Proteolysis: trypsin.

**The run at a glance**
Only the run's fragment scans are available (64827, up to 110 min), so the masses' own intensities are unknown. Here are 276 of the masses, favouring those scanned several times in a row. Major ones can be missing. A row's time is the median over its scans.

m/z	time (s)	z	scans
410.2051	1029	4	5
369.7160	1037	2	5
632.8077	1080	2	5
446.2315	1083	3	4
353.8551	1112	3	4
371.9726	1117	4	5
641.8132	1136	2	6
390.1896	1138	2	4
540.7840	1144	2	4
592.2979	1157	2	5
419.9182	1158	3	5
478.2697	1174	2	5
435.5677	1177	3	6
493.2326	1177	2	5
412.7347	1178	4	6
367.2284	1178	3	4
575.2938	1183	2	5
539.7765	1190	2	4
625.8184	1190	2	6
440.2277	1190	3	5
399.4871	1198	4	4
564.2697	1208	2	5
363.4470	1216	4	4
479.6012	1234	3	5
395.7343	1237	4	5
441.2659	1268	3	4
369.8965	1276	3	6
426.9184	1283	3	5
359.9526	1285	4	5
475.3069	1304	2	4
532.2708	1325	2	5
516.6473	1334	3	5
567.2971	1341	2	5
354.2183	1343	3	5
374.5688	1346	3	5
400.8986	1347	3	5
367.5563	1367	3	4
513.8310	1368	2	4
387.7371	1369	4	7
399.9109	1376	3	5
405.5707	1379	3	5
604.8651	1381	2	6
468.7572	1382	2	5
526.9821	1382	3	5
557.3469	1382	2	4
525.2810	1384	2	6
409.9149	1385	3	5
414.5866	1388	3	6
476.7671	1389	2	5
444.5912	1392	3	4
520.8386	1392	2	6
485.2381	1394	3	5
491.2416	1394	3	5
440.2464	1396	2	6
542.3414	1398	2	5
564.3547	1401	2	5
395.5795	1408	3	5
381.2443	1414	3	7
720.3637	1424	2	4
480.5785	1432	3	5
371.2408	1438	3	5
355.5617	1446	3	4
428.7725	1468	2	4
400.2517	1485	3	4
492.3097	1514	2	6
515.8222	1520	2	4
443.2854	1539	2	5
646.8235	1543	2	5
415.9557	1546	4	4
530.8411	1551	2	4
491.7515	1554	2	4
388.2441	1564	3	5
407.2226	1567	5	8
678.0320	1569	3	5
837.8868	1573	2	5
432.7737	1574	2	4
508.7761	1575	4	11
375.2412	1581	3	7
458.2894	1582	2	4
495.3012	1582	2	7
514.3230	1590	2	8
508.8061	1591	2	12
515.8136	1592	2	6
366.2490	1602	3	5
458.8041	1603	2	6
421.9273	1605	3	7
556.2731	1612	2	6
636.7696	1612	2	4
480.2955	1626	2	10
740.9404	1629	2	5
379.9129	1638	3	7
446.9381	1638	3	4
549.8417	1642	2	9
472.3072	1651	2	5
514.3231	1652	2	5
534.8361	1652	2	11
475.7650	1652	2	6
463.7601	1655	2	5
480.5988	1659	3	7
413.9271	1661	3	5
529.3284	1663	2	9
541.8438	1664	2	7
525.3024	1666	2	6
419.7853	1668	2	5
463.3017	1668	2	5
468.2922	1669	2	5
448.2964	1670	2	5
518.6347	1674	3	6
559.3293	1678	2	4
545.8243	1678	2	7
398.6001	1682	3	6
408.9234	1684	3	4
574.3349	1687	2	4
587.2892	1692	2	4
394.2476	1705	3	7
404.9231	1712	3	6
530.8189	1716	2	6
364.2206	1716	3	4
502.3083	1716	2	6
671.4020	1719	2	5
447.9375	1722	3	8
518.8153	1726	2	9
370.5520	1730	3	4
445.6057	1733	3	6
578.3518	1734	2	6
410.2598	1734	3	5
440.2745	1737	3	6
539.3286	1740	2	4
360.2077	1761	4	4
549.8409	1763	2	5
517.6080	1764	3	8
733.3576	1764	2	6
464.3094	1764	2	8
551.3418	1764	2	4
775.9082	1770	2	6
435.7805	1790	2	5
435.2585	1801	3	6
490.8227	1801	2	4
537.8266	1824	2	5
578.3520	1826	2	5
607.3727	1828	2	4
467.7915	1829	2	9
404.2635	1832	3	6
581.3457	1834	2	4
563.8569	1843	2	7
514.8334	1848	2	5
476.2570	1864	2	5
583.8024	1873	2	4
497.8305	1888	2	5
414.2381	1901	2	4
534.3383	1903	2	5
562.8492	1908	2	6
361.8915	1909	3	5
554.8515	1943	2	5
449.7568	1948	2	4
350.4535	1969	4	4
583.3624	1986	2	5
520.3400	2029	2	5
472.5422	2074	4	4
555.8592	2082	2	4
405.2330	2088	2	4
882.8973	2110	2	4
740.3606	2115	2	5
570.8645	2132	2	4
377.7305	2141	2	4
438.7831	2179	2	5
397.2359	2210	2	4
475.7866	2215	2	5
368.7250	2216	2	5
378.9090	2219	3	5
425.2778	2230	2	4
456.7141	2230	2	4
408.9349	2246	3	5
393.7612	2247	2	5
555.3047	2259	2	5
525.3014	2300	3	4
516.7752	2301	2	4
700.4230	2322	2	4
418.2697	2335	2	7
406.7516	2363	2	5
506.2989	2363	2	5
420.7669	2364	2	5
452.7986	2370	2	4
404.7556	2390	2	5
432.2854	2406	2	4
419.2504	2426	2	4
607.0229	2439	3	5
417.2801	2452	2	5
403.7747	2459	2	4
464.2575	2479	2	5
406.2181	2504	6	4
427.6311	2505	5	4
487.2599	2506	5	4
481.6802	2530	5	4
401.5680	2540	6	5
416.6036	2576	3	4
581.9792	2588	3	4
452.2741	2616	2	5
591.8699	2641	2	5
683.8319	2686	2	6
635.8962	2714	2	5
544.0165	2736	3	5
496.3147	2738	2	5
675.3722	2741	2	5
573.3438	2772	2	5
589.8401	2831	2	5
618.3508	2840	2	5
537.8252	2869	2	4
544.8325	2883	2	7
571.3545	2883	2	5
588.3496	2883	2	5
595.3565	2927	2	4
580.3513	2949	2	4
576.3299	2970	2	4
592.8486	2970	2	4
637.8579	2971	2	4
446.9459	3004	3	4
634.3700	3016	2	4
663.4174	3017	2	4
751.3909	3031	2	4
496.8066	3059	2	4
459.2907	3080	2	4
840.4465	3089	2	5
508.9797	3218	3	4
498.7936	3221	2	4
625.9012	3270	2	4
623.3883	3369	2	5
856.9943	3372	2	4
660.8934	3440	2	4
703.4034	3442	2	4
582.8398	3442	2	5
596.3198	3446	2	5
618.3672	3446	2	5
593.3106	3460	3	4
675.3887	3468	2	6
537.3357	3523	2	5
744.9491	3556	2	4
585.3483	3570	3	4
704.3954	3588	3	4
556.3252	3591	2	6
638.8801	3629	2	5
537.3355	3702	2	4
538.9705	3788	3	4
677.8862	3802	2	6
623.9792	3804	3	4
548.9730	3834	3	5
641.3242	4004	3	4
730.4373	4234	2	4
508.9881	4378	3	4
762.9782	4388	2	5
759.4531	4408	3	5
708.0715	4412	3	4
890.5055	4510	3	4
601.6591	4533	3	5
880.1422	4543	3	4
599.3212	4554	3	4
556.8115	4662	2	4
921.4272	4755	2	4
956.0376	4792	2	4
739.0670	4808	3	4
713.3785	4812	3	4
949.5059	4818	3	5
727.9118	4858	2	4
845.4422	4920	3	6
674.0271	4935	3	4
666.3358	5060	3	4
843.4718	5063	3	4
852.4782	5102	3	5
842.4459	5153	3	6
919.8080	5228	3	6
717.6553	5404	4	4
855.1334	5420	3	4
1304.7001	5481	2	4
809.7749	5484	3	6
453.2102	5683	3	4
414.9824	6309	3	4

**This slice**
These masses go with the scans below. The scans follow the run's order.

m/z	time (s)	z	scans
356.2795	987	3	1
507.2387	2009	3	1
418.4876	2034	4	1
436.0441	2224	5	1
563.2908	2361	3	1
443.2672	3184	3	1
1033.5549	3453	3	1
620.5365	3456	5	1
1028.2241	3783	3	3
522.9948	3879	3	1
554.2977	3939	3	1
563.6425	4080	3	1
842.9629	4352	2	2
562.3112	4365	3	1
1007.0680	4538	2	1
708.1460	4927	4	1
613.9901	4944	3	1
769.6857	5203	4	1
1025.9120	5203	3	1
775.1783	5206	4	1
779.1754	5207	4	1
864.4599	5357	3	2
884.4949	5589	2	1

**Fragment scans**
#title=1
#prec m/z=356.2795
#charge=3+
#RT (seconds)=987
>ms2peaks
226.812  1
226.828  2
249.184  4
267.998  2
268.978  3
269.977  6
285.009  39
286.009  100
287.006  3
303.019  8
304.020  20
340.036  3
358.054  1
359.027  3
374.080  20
Marked peaks: no assignments
Leading candidate: no reliable match

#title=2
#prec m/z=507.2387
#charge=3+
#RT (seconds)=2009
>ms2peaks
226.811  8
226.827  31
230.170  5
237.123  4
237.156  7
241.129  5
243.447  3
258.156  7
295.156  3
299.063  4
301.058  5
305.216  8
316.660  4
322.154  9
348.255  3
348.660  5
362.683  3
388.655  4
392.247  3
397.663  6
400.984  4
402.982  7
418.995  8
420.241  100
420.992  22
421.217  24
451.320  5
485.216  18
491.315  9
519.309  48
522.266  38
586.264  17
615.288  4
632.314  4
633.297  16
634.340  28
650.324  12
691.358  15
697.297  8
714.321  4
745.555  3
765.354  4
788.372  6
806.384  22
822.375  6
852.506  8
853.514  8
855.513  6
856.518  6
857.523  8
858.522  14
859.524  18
Marked peaks: 258.156 y2-CH4SO; 305.216 tag ion; 322.154 y2; 348.660 y5-H2O++; 392.247 a1; 420.241 b1; 421.217 y3-CH4SO; 485.216 y3; 491.315 a2; 519.309 b2; 522.266 y4-CH4SO; 586.264 y4; 634.340 b3; 650.324 y5-CH4SO; 691.358 b4; 697.297 y5-NH3; 714.321 y5; 765.354 y6-CH4SO; 788.372 b5-H2O; 806.384 b5; 822.375 y7-CH4SO
Leading candidate: [TMTpro]-DVDGDQTYM[Oxidation]R, 0.99

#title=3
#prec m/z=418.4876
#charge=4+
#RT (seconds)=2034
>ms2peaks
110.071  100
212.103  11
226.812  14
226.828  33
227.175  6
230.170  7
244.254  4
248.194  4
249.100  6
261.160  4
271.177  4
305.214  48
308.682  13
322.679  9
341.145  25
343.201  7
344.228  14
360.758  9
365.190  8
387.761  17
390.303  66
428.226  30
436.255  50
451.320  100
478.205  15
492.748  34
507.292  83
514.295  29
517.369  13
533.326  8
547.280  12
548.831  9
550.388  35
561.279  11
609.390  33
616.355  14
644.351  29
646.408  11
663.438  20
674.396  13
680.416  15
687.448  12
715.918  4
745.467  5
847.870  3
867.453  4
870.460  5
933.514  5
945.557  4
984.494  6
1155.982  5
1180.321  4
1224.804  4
Marked peaks: 110.071 imm(H); 212.103 int. PN; 305.214 tag ion; 322.679 b3++; 341.145 int. PNE; 343.201 y6+++; 344.228 y3++; 428.226 b5++; 436.255 b1; 451.320 y1; 478.205 int. HPNE; 492.748 b6++; 507.292 b2; 514.295 y6++; 550.388 y2; 561.279 b7++; 616.355 a3; 644.351 b3; 687.448 y3; 984.494 b6
Leading candidate: [TMTpro]-MAHPNEHVK[TMTpro], 0.99

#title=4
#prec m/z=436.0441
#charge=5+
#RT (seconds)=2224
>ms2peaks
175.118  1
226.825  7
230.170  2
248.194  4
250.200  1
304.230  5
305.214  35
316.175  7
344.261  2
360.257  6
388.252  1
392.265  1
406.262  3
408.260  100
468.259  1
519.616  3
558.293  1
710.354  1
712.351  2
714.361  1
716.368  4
Marked peaks: 175.118 y1; 305.214 tag ion; 316.175 y5++; 406.262 b1; 468.259 y9+++; 519.616 y11+++
Leading candidate: [TMTpro]-TVDGPSHK[TMTpro]DWRGGR, 0.90

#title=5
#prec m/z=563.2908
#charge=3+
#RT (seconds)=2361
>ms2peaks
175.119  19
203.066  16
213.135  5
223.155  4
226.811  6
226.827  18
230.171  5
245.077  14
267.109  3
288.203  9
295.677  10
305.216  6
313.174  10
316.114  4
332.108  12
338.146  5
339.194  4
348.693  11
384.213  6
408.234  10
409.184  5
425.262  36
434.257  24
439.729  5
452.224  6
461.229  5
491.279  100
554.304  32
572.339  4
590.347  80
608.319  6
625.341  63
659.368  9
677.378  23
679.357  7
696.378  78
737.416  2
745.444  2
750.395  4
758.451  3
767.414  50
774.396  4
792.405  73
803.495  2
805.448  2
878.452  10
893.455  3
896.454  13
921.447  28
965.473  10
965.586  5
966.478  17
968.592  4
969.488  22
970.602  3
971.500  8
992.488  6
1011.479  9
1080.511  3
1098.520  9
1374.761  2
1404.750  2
Marked peaks: 175.119 y1; 203.066 int. SD; 213.135 y3++; 245.077 int. DE; 267.109 int. EH; 288.203 y2; 305.216 tag ion; 313.174 y5++; 316.114 int. DEA; 332.108 int. SDE; 338.146 int. AEH; 348.693 y6++; 384.213 y7++; 408.234 y3-NH3; 409.184 int. AAEH; 425.262 y3; 434.257 b1; 439.729 y8-H2O++; 491.279 b2; 554.304 y4; 572.339 b3-H2O; 590.347 b3; 608.319 y5-NH3; 625.341 y5; 659.368 b4-H2O; 677.378 b4; 679.357 y6-NH3; 696.378 y6; 750.395 y7-NH3; 767.414 y7; 774.396 b5-H2O; 792.405 b5; 878.452 y8-H2O; 893.455 a6; 896.454 y8; 921.447 b6; 992.488 b7; 1011.479 y9; 1080.511 y10-H2O; 1098.520 y10
Leading candidate: [TMTpro]-EGVSDEAAAEHIR, 0.99

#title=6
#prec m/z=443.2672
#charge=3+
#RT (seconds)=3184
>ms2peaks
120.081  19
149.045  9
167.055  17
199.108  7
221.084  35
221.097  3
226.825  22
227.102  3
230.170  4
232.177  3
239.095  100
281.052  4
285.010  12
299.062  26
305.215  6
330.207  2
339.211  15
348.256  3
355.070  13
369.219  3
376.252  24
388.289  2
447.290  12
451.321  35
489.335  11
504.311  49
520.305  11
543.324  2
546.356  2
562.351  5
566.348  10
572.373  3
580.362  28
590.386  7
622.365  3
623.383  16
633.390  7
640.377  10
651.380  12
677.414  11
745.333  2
Marked peaks: 120.081 imm(F); 305.215 tag ion; 330.207 y3-H2O++; 339.211 y3++; 348.256 a1; 376.252 b1; 447.290 b2; 451.321 y1; 504.311 b3; 562.351 y2-H2O; 580.362 y2; 623.383 a4; 651.380 b4; 677.414 y3
Leading candidate: [TMTpro]-AAGFPEK[TMTpro], 0.99

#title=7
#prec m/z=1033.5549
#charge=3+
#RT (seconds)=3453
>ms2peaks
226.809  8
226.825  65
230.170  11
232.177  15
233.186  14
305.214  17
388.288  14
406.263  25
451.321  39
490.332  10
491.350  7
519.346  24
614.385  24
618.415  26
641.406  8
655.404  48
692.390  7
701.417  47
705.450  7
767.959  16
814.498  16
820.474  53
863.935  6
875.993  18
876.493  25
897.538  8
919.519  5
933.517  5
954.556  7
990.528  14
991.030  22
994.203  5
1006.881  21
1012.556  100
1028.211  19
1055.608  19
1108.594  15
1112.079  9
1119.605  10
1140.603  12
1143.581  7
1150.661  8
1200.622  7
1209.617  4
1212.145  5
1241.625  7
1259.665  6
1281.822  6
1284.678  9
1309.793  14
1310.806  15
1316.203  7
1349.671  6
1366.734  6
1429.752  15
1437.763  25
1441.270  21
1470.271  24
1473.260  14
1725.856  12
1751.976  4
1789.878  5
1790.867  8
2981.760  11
Marked peaks: 305.214 tag ion; 406.263 b1; 451.321 y1; 491.350 a2; 519.346 b2; 614.385 y2; 618.415 b3; 655.404 b7++; 692.390 int. SDGK[TMTpro]; 701.417 y3; 705.450 b4; 767.959 b9++; 814.498 y4; 820.474 b5; 875.993 b11++; 876.493 b11++ M+1; 897.538 y5-CH4SO; 954.556 y6-CH4SO; 990.528 b13++; 991.030 b13++ M+1; 1055.608 y7-CH4SO; 1119.605 y7; 1284.678 y9-CH4SO; 1309.793 b7; 1310.806 b7 M+1; 1725.856 y13-CH4SO; 1789.878 y13; 1790.867 y13 M+1
Leading candidate: [TMTpro]-TIVSDGK[TMTpro]PQTDNDTGM[Oxidation]ISYK[TMTpro], 0.99

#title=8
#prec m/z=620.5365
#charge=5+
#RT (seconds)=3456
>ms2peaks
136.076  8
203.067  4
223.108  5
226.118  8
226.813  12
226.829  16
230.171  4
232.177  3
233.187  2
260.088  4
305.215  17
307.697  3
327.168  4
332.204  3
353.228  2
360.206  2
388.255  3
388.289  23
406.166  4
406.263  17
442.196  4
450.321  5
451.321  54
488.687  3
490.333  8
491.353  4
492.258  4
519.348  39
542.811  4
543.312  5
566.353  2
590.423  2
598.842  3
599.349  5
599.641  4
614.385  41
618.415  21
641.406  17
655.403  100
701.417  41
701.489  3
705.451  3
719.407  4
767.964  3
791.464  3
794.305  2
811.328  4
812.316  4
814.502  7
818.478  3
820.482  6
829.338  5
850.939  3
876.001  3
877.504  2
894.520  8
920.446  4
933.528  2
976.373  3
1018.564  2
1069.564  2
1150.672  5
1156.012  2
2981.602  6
The same neutral mass as scan 7, in a different charge state and at about the same time. Shared peaks include scan 7's b5, b7++, b9++, b11++, y1, y2, y3 and y4.
Marked peaks: 136.076 imm(Y); 203.067 int. SD; 226.118 int. PQ; 260.088 int. SDG; 305.215 tag ion; 307.697 y2++; 327.168 int. PQT; 406.263 b1; 442.196 int. PQTD; 451.321 y1; 490.333 int. GK[TMTpro]; 491.353 a2; 519.348 b2; 590.423 a3; 614.385 y2; 618.415 b3; 655.403 b7++; 701.417 y3; 705.451 b4; 767.964 b9++; 814.502 y4; 818.478 b10++; 820.482 b5; 876.001 b11++; 877.504 b6; 1018.564 y6; 1069.564 b15++
Leading candidate: [TMTpro]-TIVSDGK[TMTpro]PQTDNDTGM[Oxidation]ISYK[TMTpro], 0.99

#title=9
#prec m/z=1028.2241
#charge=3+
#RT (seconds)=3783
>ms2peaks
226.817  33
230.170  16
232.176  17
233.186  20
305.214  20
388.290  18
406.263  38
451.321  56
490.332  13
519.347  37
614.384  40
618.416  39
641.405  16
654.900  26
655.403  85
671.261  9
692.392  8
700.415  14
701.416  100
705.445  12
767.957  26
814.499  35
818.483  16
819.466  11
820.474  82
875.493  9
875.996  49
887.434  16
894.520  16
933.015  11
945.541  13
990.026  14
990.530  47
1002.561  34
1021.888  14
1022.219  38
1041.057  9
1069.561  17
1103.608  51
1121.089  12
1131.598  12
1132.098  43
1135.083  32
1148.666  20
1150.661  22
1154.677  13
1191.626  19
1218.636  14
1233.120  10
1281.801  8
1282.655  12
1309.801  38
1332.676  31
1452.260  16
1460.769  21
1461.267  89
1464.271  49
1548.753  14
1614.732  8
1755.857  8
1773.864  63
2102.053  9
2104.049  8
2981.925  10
Compared with scan 7, the neutral mass is about 15.99 Da lighter. The peaks in common include that scan's b7++, b9++, b11++, b13++, y1, y2, y3 and y4. Shifted by that mass: that scan's y7 to 1103.608, y13 to 1773.864.
Marked peaks: 305.214 tag ion; 406.263 b1; 451.321 y1; 490.332 int. GK[TMTpro]; 519.347 b2; 614.384 y2; 618.416 b3; 655.403 b7++; 671.261 int. PQTDND; 692.392 int. SDGK[TMTpro]; 701.416 y3; 705.445 b4; 767.957 b9++; 814.499 y4; 818.483 b10++; 820.474 b5; 875.996 b11++; 887.434 y13++; 933.015 b12++; 945.541 y5; 990.530 b13++; 1002.561 y6; 1022.219 parent-H2O+++; 1041.057 b14++; 1069.561 b15++; 1103.608 y7; 1132.098 y15++; 1135.083 b16++; 1191.626 b17++; 1218.636 y8; 1233.120 y17++; 1281.801 a7; 1282.655 y18++; 1309.801 b7; 1332.676 y9; 1548.753 y11; 1755.857 y13-H2O; 1773.864 y13
Leading candidate: [TMTpro]-TIVSDGK[TMTpro]PQTDNDTGMISYK[TMTpro], 0.99

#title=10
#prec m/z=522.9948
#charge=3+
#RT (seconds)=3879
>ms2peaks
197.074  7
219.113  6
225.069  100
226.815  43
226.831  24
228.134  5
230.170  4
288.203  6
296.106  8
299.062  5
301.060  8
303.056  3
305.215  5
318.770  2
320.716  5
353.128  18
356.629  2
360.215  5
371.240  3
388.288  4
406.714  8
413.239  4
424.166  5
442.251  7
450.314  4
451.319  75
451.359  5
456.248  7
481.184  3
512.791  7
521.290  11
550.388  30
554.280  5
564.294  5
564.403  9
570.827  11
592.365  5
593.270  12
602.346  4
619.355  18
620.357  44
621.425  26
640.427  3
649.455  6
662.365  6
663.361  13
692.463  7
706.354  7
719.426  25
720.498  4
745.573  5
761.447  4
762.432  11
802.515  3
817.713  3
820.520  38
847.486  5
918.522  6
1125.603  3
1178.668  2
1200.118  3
Marked peaks: 305.215 tag ion; 451.319 y1; 521.290 b2; 550.388 y2; 592.365 a3; 602.346 b3-H2O; 620.357 b3; 649.455 y3; 719.426 b4; 720.498 y4; 847.486 b5; 918.522 b6
Leading candidate: [TMTpro]-ESVVQAVVK[TMTpro], 0.99

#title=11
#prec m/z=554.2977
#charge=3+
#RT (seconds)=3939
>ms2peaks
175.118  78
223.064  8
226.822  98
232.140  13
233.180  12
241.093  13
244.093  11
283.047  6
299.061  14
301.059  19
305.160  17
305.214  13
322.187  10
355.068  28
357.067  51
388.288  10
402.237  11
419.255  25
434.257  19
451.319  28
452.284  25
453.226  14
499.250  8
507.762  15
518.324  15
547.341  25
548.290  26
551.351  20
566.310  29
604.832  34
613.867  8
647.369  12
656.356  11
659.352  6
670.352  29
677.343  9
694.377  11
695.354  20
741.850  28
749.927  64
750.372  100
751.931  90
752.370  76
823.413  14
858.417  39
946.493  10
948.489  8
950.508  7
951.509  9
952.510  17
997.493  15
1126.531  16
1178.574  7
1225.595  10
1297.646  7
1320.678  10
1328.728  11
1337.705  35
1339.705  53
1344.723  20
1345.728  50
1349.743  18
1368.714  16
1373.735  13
Marked peaks: 175.118 y1; 305.160 y2-NH3; 305.214 tag ion; 322.187 y2; 402.237 b4++; 419.255 b1; 453.226 y3; 499.250 y7-NH3++; 507.762 y7++; 518.324 b2; 548.290 b6++; 566.310 y4; 604.832 b7++; 647.369 b3; 670.352 b8++; 677.343 y5-H2O; 695.354 y5; 858.417 y6; 997.493 y7-NH3; 1126.531 y8-NH3; 1225.595 y9-NH3; 1339.705 b8
Leading candidate: [TMTpro]-NVERYELMFR, 0.99

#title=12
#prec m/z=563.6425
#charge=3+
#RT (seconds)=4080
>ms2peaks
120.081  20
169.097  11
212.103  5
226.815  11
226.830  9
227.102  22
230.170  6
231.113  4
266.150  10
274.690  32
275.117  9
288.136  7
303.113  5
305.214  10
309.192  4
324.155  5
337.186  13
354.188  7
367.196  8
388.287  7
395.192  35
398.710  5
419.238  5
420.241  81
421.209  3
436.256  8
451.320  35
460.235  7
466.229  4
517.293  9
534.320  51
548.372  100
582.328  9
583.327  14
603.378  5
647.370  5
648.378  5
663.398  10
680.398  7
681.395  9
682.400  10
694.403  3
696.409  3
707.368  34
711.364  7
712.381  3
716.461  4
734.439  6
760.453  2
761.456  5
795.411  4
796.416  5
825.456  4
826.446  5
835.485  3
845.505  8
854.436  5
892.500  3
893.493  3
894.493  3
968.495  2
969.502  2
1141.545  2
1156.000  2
Marked peaks: 120.081 imm(F); 274.690 y2++; 288.136 int. PW[Trp->Kynurenin]; 305.214 tag ion; 420.241 b1; 451.320 y1; 517.293 b2; 548.372 y2; 663.398 y3; 707.368 b3; 734.439 y4; 826.446 a4; 835.485 y5; 854.436 b4; 1141.545 b7
Leading candidate: [TMTpro]-DPW[Trp->Kynurenin]FTADPK[TMTpro], 0.90

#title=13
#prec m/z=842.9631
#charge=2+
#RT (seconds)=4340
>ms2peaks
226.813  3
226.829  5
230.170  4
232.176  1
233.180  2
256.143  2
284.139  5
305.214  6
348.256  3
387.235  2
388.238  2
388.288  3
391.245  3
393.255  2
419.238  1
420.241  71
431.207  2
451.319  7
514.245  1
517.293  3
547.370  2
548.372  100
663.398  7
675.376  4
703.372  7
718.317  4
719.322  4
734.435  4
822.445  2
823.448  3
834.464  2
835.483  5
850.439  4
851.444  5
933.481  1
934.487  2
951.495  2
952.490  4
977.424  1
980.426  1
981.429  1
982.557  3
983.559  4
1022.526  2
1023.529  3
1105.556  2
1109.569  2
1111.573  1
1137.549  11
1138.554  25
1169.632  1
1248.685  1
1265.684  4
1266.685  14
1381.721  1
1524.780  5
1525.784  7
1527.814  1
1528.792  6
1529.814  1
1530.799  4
Relative to scan 12, this peptide measures about 3.99 Da lighter. Recurring here: that scan's b1, b2, y1, y2, y3, y4 and y5. Shifted by that mass: that scan's b3 to 703.372, b4 to 850.439, b7 to 1137.549.
Marked peaks: 256.143 int. PW-CO; 284.139 int. PW; 305.214 tag ion; 420.241 b1; 431.207 int. PWF; 451.319 y1; 517.293 b2; 548.372 y2; 663.398 y3; 675.376 a3; 703.372 b3; 718.317 int. PWFTAD; 734.435 y4; 822.445 a4; 835.483 y5; 850.439 b4; 933.481 b5-H2O; 951.495 b5; 982.557 y6; 983.559 y6 M+1; 1022.526 b6; 1137.549 b7; 1265.684 y8
Leading candidate: [TMTpro]-DPWFTADPK[TMTpro], 0.99

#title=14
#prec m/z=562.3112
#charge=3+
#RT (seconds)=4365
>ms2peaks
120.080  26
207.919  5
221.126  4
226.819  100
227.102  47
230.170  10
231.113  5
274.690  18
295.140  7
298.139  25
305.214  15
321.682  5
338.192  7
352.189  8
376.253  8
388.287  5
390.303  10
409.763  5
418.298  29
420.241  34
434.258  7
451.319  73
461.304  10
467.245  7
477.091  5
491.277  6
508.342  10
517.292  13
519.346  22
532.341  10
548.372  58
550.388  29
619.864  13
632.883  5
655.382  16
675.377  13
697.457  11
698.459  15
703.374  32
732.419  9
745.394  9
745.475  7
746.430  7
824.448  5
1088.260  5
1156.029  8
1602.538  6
The same neutral mass as scan 13, in a different charge state and at about the same time. The peaks in common include scan 13's b1, b2, b3, y1 and y2.
Marked peaks: 120.080 imm(F); 274.690 y2++; 305.214 tag ion; 420.241 b1; 451.319 y1; 517.292 b2; 548.372 y2; 675.377 a3; 703.374 b3
Leading candidate: [TMTpro]-DPWFTADPK[TMTpro], 0.95

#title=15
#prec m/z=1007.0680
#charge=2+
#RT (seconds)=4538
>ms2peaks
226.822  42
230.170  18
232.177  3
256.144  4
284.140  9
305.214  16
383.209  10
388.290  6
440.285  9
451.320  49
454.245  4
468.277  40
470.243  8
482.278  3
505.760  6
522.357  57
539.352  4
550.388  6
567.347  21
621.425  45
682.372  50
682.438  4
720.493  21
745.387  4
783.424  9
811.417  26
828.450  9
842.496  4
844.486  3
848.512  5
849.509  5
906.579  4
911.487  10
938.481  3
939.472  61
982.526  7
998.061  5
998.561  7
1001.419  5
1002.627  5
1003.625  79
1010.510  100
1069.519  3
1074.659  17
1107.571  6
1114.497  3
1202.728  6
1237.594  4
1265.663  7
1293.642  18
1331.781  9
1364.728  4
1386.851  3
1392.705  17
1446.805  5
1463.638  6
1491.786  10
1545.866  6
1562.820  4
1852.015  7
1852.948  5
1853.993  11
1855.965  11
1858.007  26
Marked peaks: 256.144 int. PW-CO; 284.140 int. PW; 305.214 tag ion; 383.209 int. PWV; 440.285 a1; 451.320 y1; 454.245 int. APWV; 468.277 b1; 482.278 int. PWVV; 522.357 y2; 539.352 a2; 567.347 b2; 621.425 y3; 682.372 b3; 720.493 y4; 783.424 a4; 811.417 b4; 906.579 y5; 939.472 b5; 998.061 parent-H2O++; 998.561 parent-NH3++; 1003.625 y6; 1010.510 b6; 1074.659 y7; 1107.571 b7; 1202.728 y8; 1293.642 b8; 1331.781 y9; 1392.705 b9; 1446.805 y10; 1491.786 b10; 1545.866 y11; 1562.820 b11
Leading candidate: [TMTpro]-YVDEQAPWVVAK[TMTpro], 0.99

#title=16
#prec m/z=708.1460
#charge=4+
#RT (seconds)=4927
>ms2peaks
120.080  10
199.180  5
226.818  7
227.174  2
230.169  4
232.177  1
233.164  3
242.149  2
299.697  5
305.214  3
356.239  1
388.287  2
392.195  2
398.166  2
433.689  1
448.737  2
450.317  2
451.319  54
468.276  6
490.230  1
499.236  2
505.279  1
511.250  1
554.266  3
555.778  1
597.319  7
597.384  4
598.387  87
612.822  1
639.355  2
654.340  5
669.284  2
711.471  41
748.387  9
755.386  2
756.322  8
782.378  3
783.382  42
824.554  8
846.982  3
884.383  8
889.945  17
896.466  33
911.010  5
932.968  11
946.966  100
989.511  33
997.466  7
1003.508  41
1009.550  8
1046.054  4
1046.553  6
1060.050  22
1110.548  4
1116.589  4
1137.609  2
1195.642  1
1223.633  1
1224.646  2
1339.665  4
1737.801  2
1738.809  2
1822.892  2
Marked peaks: 120.080 imm(F); 199.180 int. II-CO; 227.174 int. II; 242.149 int. IQ; 299.697 y2++; 305.214 tag ion; 356.239 y3++; 398.166 int. PGEN; 451.319 y1; 468.276 b1; 511.250 int. PGENI; 597.319 b2; 598.387 y2; 654.340 b3; 711.471 y3; 748.387 b10++; 755.386 a4; 783.382 b4; 824.554 y4; 846.982 y12++; 889.945 b13++; 896.466 b5; 911.010 y13++; 946.966 b14++; 1003.508 b15++; 1009.550 b6; 1060.050 b16++; 1116.589 b17++; 1137.609 b7; 1224.646 b8; 1339.665 b9
Leading candidate: [TMTpro]-YEGEIIQSDRPGENILLFK[TMTpro], 0.99

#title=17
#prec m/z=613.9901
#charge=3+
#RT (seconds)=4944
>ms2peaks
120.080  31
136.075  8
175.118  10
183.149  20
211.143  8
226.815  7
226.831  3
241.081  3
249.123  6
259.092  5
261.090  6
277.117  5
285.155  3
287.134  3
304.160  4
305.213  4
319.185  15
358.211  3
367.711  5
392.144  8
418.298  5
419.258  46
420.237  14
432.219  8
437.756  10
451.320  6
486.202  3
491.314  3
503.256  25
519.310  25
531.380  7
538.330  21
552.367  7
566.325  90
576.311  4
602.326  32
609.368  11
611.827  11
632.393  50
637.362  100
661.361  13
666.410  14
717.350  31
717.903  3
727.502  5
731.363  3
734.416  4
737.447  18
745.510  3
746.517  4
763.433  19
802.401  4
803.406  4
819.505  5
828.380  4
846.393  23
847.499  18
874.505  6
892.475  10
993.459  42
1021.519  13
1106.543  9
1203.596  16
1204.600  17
Marked peaks: 120.080 imm(F); 175.118 y1; 183.149 int. PI-CO; 211.143 int. PI; 249.123 int. FE-CO; 277.117 int. FE; 287.134 y2-NH3; 304.160 y2; 305.213 tag ion; 358.211 int. PIF; 392.144 int. FED; 419.258 b1; 432.219 y3; 503.256 y4; 538.330 a2; 566.325 b2; 602.326 y5; 609.368 a3; 637.362 b3; 717.350 y6; 734.416 b4; 819.505 a5; 828.380 y7-H2O; 846.393 y7; 847.499 b5; 993.459 y8; 1106.543 y9; 1203.596 y10; 1204.600 y10 M+1
Leading candidate: [TMTpro]-NFAPIFEDVAQER, 0.99
Likely also present: [TMTpro]-DVLMEEIVANYHANTK[TMTpro] [z=4] - 451.320 y1; 519.310 b2; 552.367 y2; 632.393 b3; 666.410 y3; 737.447 y4; 763.433 b4; 874.505 y5; 892.475 b5; 1021.519 b6

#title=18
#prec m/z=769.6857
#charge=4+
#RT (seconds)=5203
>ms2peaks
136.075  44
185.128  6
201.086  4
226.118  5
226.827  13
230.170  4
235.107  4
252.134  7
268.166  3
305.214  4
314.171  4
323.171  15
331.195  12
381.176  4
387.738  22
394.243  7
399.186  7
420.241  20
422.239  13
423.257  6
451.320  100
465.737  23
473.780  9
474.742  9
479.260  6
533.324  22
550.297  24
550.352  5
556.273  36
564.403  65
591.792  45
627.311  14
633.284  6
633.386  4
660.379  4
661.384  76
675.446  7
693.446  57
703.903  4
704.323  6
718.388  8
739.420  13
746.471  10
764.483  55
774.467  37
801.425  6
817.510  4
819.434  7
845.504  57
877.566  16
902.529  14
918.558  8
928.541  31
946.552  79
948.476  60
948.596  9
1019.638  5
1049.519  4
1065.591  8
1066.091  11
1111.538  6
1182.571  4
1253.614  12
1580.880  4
Marked peaks: 136.075 imm(Y); 185.128 int. LA; 201.086 int. AE; 226.118 int. PQ; 235.107 int. YA; 305.214 tag ion; 314.171 int. LAE; 323.171 int. PPQ; 399.186 int. PATE; 420.241 b1; 422.239 int. PPQV; 451.320 y1; 479.260 int. PPQVG; 533.324 b2; 550.297 int. PPQVGA; 564.403 y2; 633.284 int. PATEYA; 633.386 a3; 661.384 b3; 693.446 y3; 746.471 y4-H2O; 764.483 y4; 774.467 b4; 817.510 a5; 845.504 b5; 877.566 y5; 918.558 a6; 928.541 b6-H2O; 946.552 b6; 948.596 y6; 1019.638 y7; 1065.591 y18++; 1066.091 y18++ M+1; 1580.880 y12
Leading candidate: [TMTpro]-DIQLATPPQVGAPATEYAALAELK[TMTpro], 0.99

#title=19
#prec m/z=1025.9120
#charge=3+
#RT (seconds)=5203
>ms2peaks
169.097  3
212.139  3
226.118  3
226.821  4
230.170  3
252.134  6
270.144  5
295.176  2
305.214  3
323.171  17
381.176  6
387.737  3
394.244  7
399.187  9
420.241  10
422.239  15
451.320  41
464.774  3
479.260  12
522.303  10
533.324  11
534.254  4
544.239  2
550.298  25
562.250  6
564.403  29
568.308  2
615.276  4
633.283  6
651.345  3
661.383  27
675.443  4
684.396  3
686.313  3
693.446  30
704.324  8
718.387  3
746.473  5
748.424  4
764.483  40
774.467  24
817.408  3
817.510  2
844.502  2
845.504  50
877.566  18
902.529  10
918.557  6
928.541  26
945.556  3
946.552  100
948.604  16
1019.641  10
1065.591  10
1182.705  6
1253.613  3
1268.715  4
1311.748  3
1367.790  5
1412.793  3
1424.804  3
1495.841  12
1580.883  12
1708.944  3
Same neutral mass as scan 18, in a different charge state and at about the same time. Shared peaks include that scan's y2, y3, y4, y5, y6, y7, y12 and y18++.
Marked peaks: 169.097 int. AP; 226.118 int. PQ; 252.134 int. ATP-H2O; 270.144 int. ATP; 305.214 tag ion; 323.171 int. PPQ; 399.187 int. PATE; 420.241 b1; 422.239 int. PPQV; 451.320 y1; 479.260 int. PPQVG; 533.324 b2; 550.298 int. PPQVGA; 562.250 int. PATEY; 564.403 y2; 633.283 int. PATEYA; 661.383 b3; 693.446 y3; 746.473 y4-H2O; 764.483 y4; 774.467 b4; 817.510 a5; 845.504 b5; 877.566 y5; 918.557 a6; 928.541 b6-H2O; 946.552 b6; 948.604 y6; 1019.641 y7; 1065.591 y18++; 1182.705 y8; 1268.715 b9; 1311.748 y9; 1367.790 b10; 1412.793 y10; 1424.804 b11; 1495.841 b12; 1580.883 y12; 1708.944 y14
Leading candidate: [TMTpro]-DIQLATPPQVGAPATEYAALAELK[TMTpro], 0.99

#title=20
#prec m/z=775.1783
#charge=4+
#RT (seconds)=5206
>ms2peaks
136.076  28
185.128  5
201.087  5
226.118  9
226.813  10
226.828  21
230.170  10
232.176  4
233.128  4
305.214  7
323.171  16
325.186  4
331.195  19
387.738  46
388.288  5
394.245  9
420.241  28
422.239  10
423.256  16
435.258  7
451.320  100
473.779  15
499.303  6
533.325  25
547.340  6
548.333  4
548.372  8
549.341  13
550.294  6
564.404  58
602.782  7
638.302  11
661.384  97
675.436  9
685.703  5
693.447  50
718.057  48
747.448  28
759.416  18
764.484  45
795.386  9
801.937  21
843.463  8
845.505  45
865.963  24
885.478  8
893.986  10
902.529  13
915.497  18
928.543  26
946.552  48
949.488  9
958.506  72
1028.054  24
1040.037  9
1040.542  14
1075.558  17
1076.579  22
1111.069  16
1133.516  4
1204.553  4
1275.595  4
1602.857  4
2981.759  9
Against scan 19, this peptide measures about 21.97 Da heavier. Shared peaks include that scan's b2, b3, b5, b6, y1, y2, y3 and y4. Shifted by that mass, divided by the ion's charge: scan 19's y12 to 1602.857, y18++ to 1076.579.
Marked peaks: 136.076 imm(Y); 185.128 int. LA; 201.087 int. AE; 226.118 int. PQ; 305.214 tag ion; 323.171 int. PPQ; 325.186 int. PQV; 420.241 b1; 422.239 int. PPQV; 451.320 y1; 533.325 b2; 550.294 int. PPQVGA; 564.404 y2; 661.384 b3; 675.436 y3-H2O; 693.447 y3; 764.484 y4; 801.937 y12++; 845.505 b5; 865.963 y14++; 915.497 y15++; 928.543 b6-H2O; 946.552 b6; 1028.054 y17++; 1076.579 y18++; 1602.857 y12
Leading candidate: [TMTpro]-DIQLATPPQVGAPATEYAALAELK[TMTpro] plus a sodium ion in place of a proton (+21.982 Da), site not determined, 0.90

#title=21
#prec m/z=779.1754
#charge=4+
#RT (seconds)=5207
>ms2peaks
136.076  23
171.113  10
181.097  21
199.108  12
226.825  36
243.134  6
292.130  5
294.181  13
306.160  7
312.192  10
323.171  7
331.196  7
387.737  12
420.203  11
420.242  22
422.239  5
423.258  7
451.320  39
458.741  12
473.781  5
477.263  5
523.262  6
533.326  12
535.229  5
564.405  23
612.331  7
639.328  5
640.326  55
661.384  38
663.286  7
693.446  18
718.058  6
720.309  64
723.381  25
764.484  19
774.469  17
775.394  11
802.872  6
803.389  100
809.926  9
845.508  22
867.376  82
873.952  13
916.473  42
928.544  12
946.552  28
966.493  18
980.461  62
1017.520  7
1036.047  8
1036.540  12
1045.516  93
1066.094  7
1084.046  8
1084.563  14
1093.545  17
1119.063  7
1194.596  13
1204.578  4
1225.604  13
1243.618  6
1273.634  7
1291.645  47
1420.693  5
Compared with scan 19, the neutral mass is about 37.96 Da heavier. Recurring here: that scan's b3, b4, b5, b6, y1, y2, y3 and y4. Moved by the same mass, divided by the ion's charge: scan 19's y18++ to 1084.563.
Marked peaks: 136.076 imm(Y); 323.171 int. PPQ; 420.242 b1; 422.239 int. PPQV; 451.320 y1; 533.326 b2; 564.405 y2; 661.384 b3; 693.446 y3; 764.484 y4; 774.469 b4; 809.926 y12++; 845.508 b5; 873.952 y14++; 928.544 b6-H2O; 946.552 b6; 1036.047 y17++; 1036.540 y17++ M+1; 1084.563 y18++
Leading candidate: [TMTpro]-DIQLATPPQVGAPATEYAALAELK[TMTpro] + a potassium ion in place of a proton (+37.956 Da) (site open), 0.90

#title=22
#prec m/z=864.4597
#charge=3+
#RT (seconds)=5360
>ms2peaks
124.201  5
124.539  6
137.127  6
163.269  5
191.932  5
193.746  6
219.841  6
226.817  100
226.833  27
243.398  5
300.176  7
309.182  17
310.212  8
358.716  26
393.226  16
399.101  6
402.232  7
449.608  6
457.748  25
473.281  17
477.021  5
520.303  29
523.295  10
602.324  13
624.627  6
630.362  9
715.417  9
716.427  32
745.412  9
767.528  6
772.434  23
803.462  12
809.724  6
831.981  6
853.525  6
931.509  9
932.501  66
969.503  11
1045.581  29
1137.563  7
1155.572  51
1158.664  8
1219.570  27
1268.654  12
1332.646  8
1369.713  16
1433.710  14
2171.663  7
Marked peaks: 473.281 y4; 520.303 b2; 602.324 y5; 715.417 y6; 716.427 b4; 772.434 y7; 803.462 b5; 932.501 b6; 969.503 y9-CH4SO; 1045.581 b7; 1155.572 y11-CH4SO; 1158.664 b8; 1219.570 y11; 1268.654 y12-CH4SO; 1332.646 y12; 1433.710 y13
Leading candidate: [TMTpro]-NTPVSELITLGENM[Oxidation]GLENLAR, 0.99

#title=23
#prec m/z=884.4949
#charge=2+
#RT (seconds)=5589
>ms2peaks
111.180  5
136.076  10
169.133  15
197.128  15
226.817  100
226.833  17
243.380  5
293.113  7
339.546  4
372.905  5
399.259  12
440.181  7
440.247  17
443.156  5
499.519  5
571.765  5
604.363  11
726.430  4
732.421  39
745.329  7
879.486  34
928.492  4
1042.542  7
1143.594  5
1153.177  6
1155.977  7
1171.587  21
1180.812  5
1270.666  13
Marked peaks: 136.076 imm(Y); 399.259 y4; 440.181 int. FYE; 604.363 b3; 726.430 y7; 732.421 b4; 879.486 b5; 1042.542 b6; 1143.594 a7; 1171.587 b7; 1270.666 b8
Leading candidate: [TMTpro]-EGLQFYEVVPVAL, 0.99

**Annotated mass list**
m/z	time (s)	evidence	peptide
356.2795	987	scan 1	unknown
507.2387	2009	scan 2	[TMTpro]-DVDGDQTYM[Oxidation]R
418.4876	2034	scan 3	[TMTpro]-MAHPNEHVK[TMTpro]
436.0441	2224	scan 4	[TMTpro]-TVDGPSHK[TMTpro]DWRGGR
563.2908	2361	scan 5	[TMTpro]-EGVSDEAAAEHIR
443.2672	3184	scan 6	[TMTpro]-AAGFPEK[TMTpro]
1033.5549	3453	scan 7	[TMTpro]-TIVSDGK[TMTpro]PQTDNDTGM[Oxidation]ISYK[TMTpro]
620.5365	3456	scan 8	[TMTpro]-TIVSDGK[TMTpro]PQTDNDTGM[Oxidation]ISYK[TMTpro]
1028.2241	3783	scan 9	[TMTpro]-TIVSDGK[TMTpro]PQTDNDTGMISYK[TMTpro]
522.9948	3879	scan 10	[TMTpro]-ESVVQAVVK[TMTpro]
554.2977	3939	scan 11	[TMTpro]-NVERYELMFR
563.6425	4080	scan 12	[TMTpro]-DPW[Trp->Kynurenin]FTADPK[TMTpro]
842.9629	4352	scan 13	[TMTpro]-DPWFTADPK[TMTpro]
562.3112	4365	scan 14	[TMTpro]-DPWFTADPK[TMTpro]
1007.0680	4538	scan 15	[TMTpro]-YVDEQAPWVVAK[TMTpro]
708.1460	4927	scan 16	[TMTpro]-YEGEIIQSDRPGENILLFK[TMTpro]
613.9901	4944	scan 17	[TMTpro]-NFAPIFEDVAQER
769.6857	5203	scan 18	[TMTpro]-DIQLATPPQVGAPATEYAALAELK[TMTpro]
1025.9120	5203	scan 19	[TMTpro]-DIQLATPPQVGAPATEYAALAELK[TMTpro]
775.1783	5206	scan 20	[TMTpro]-DIQLATPPQVGAPATEYAALAELK[TMTpro] with a sodium ion in place of a proton (+21.982 Da) (unlocalised)
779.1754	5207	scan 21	[TMTpro]-DIQLATPPQVGAPATEYAALAELK[TMTpro] + a potassium ion in place of a proton (+37.956 Da) (site open)
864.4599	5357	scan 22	[TMTpro]-NTPVSELITLGENM[Oxidation]GLENLAR
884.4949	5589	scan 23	[TMTpro]-EGLQFYEVVPVAL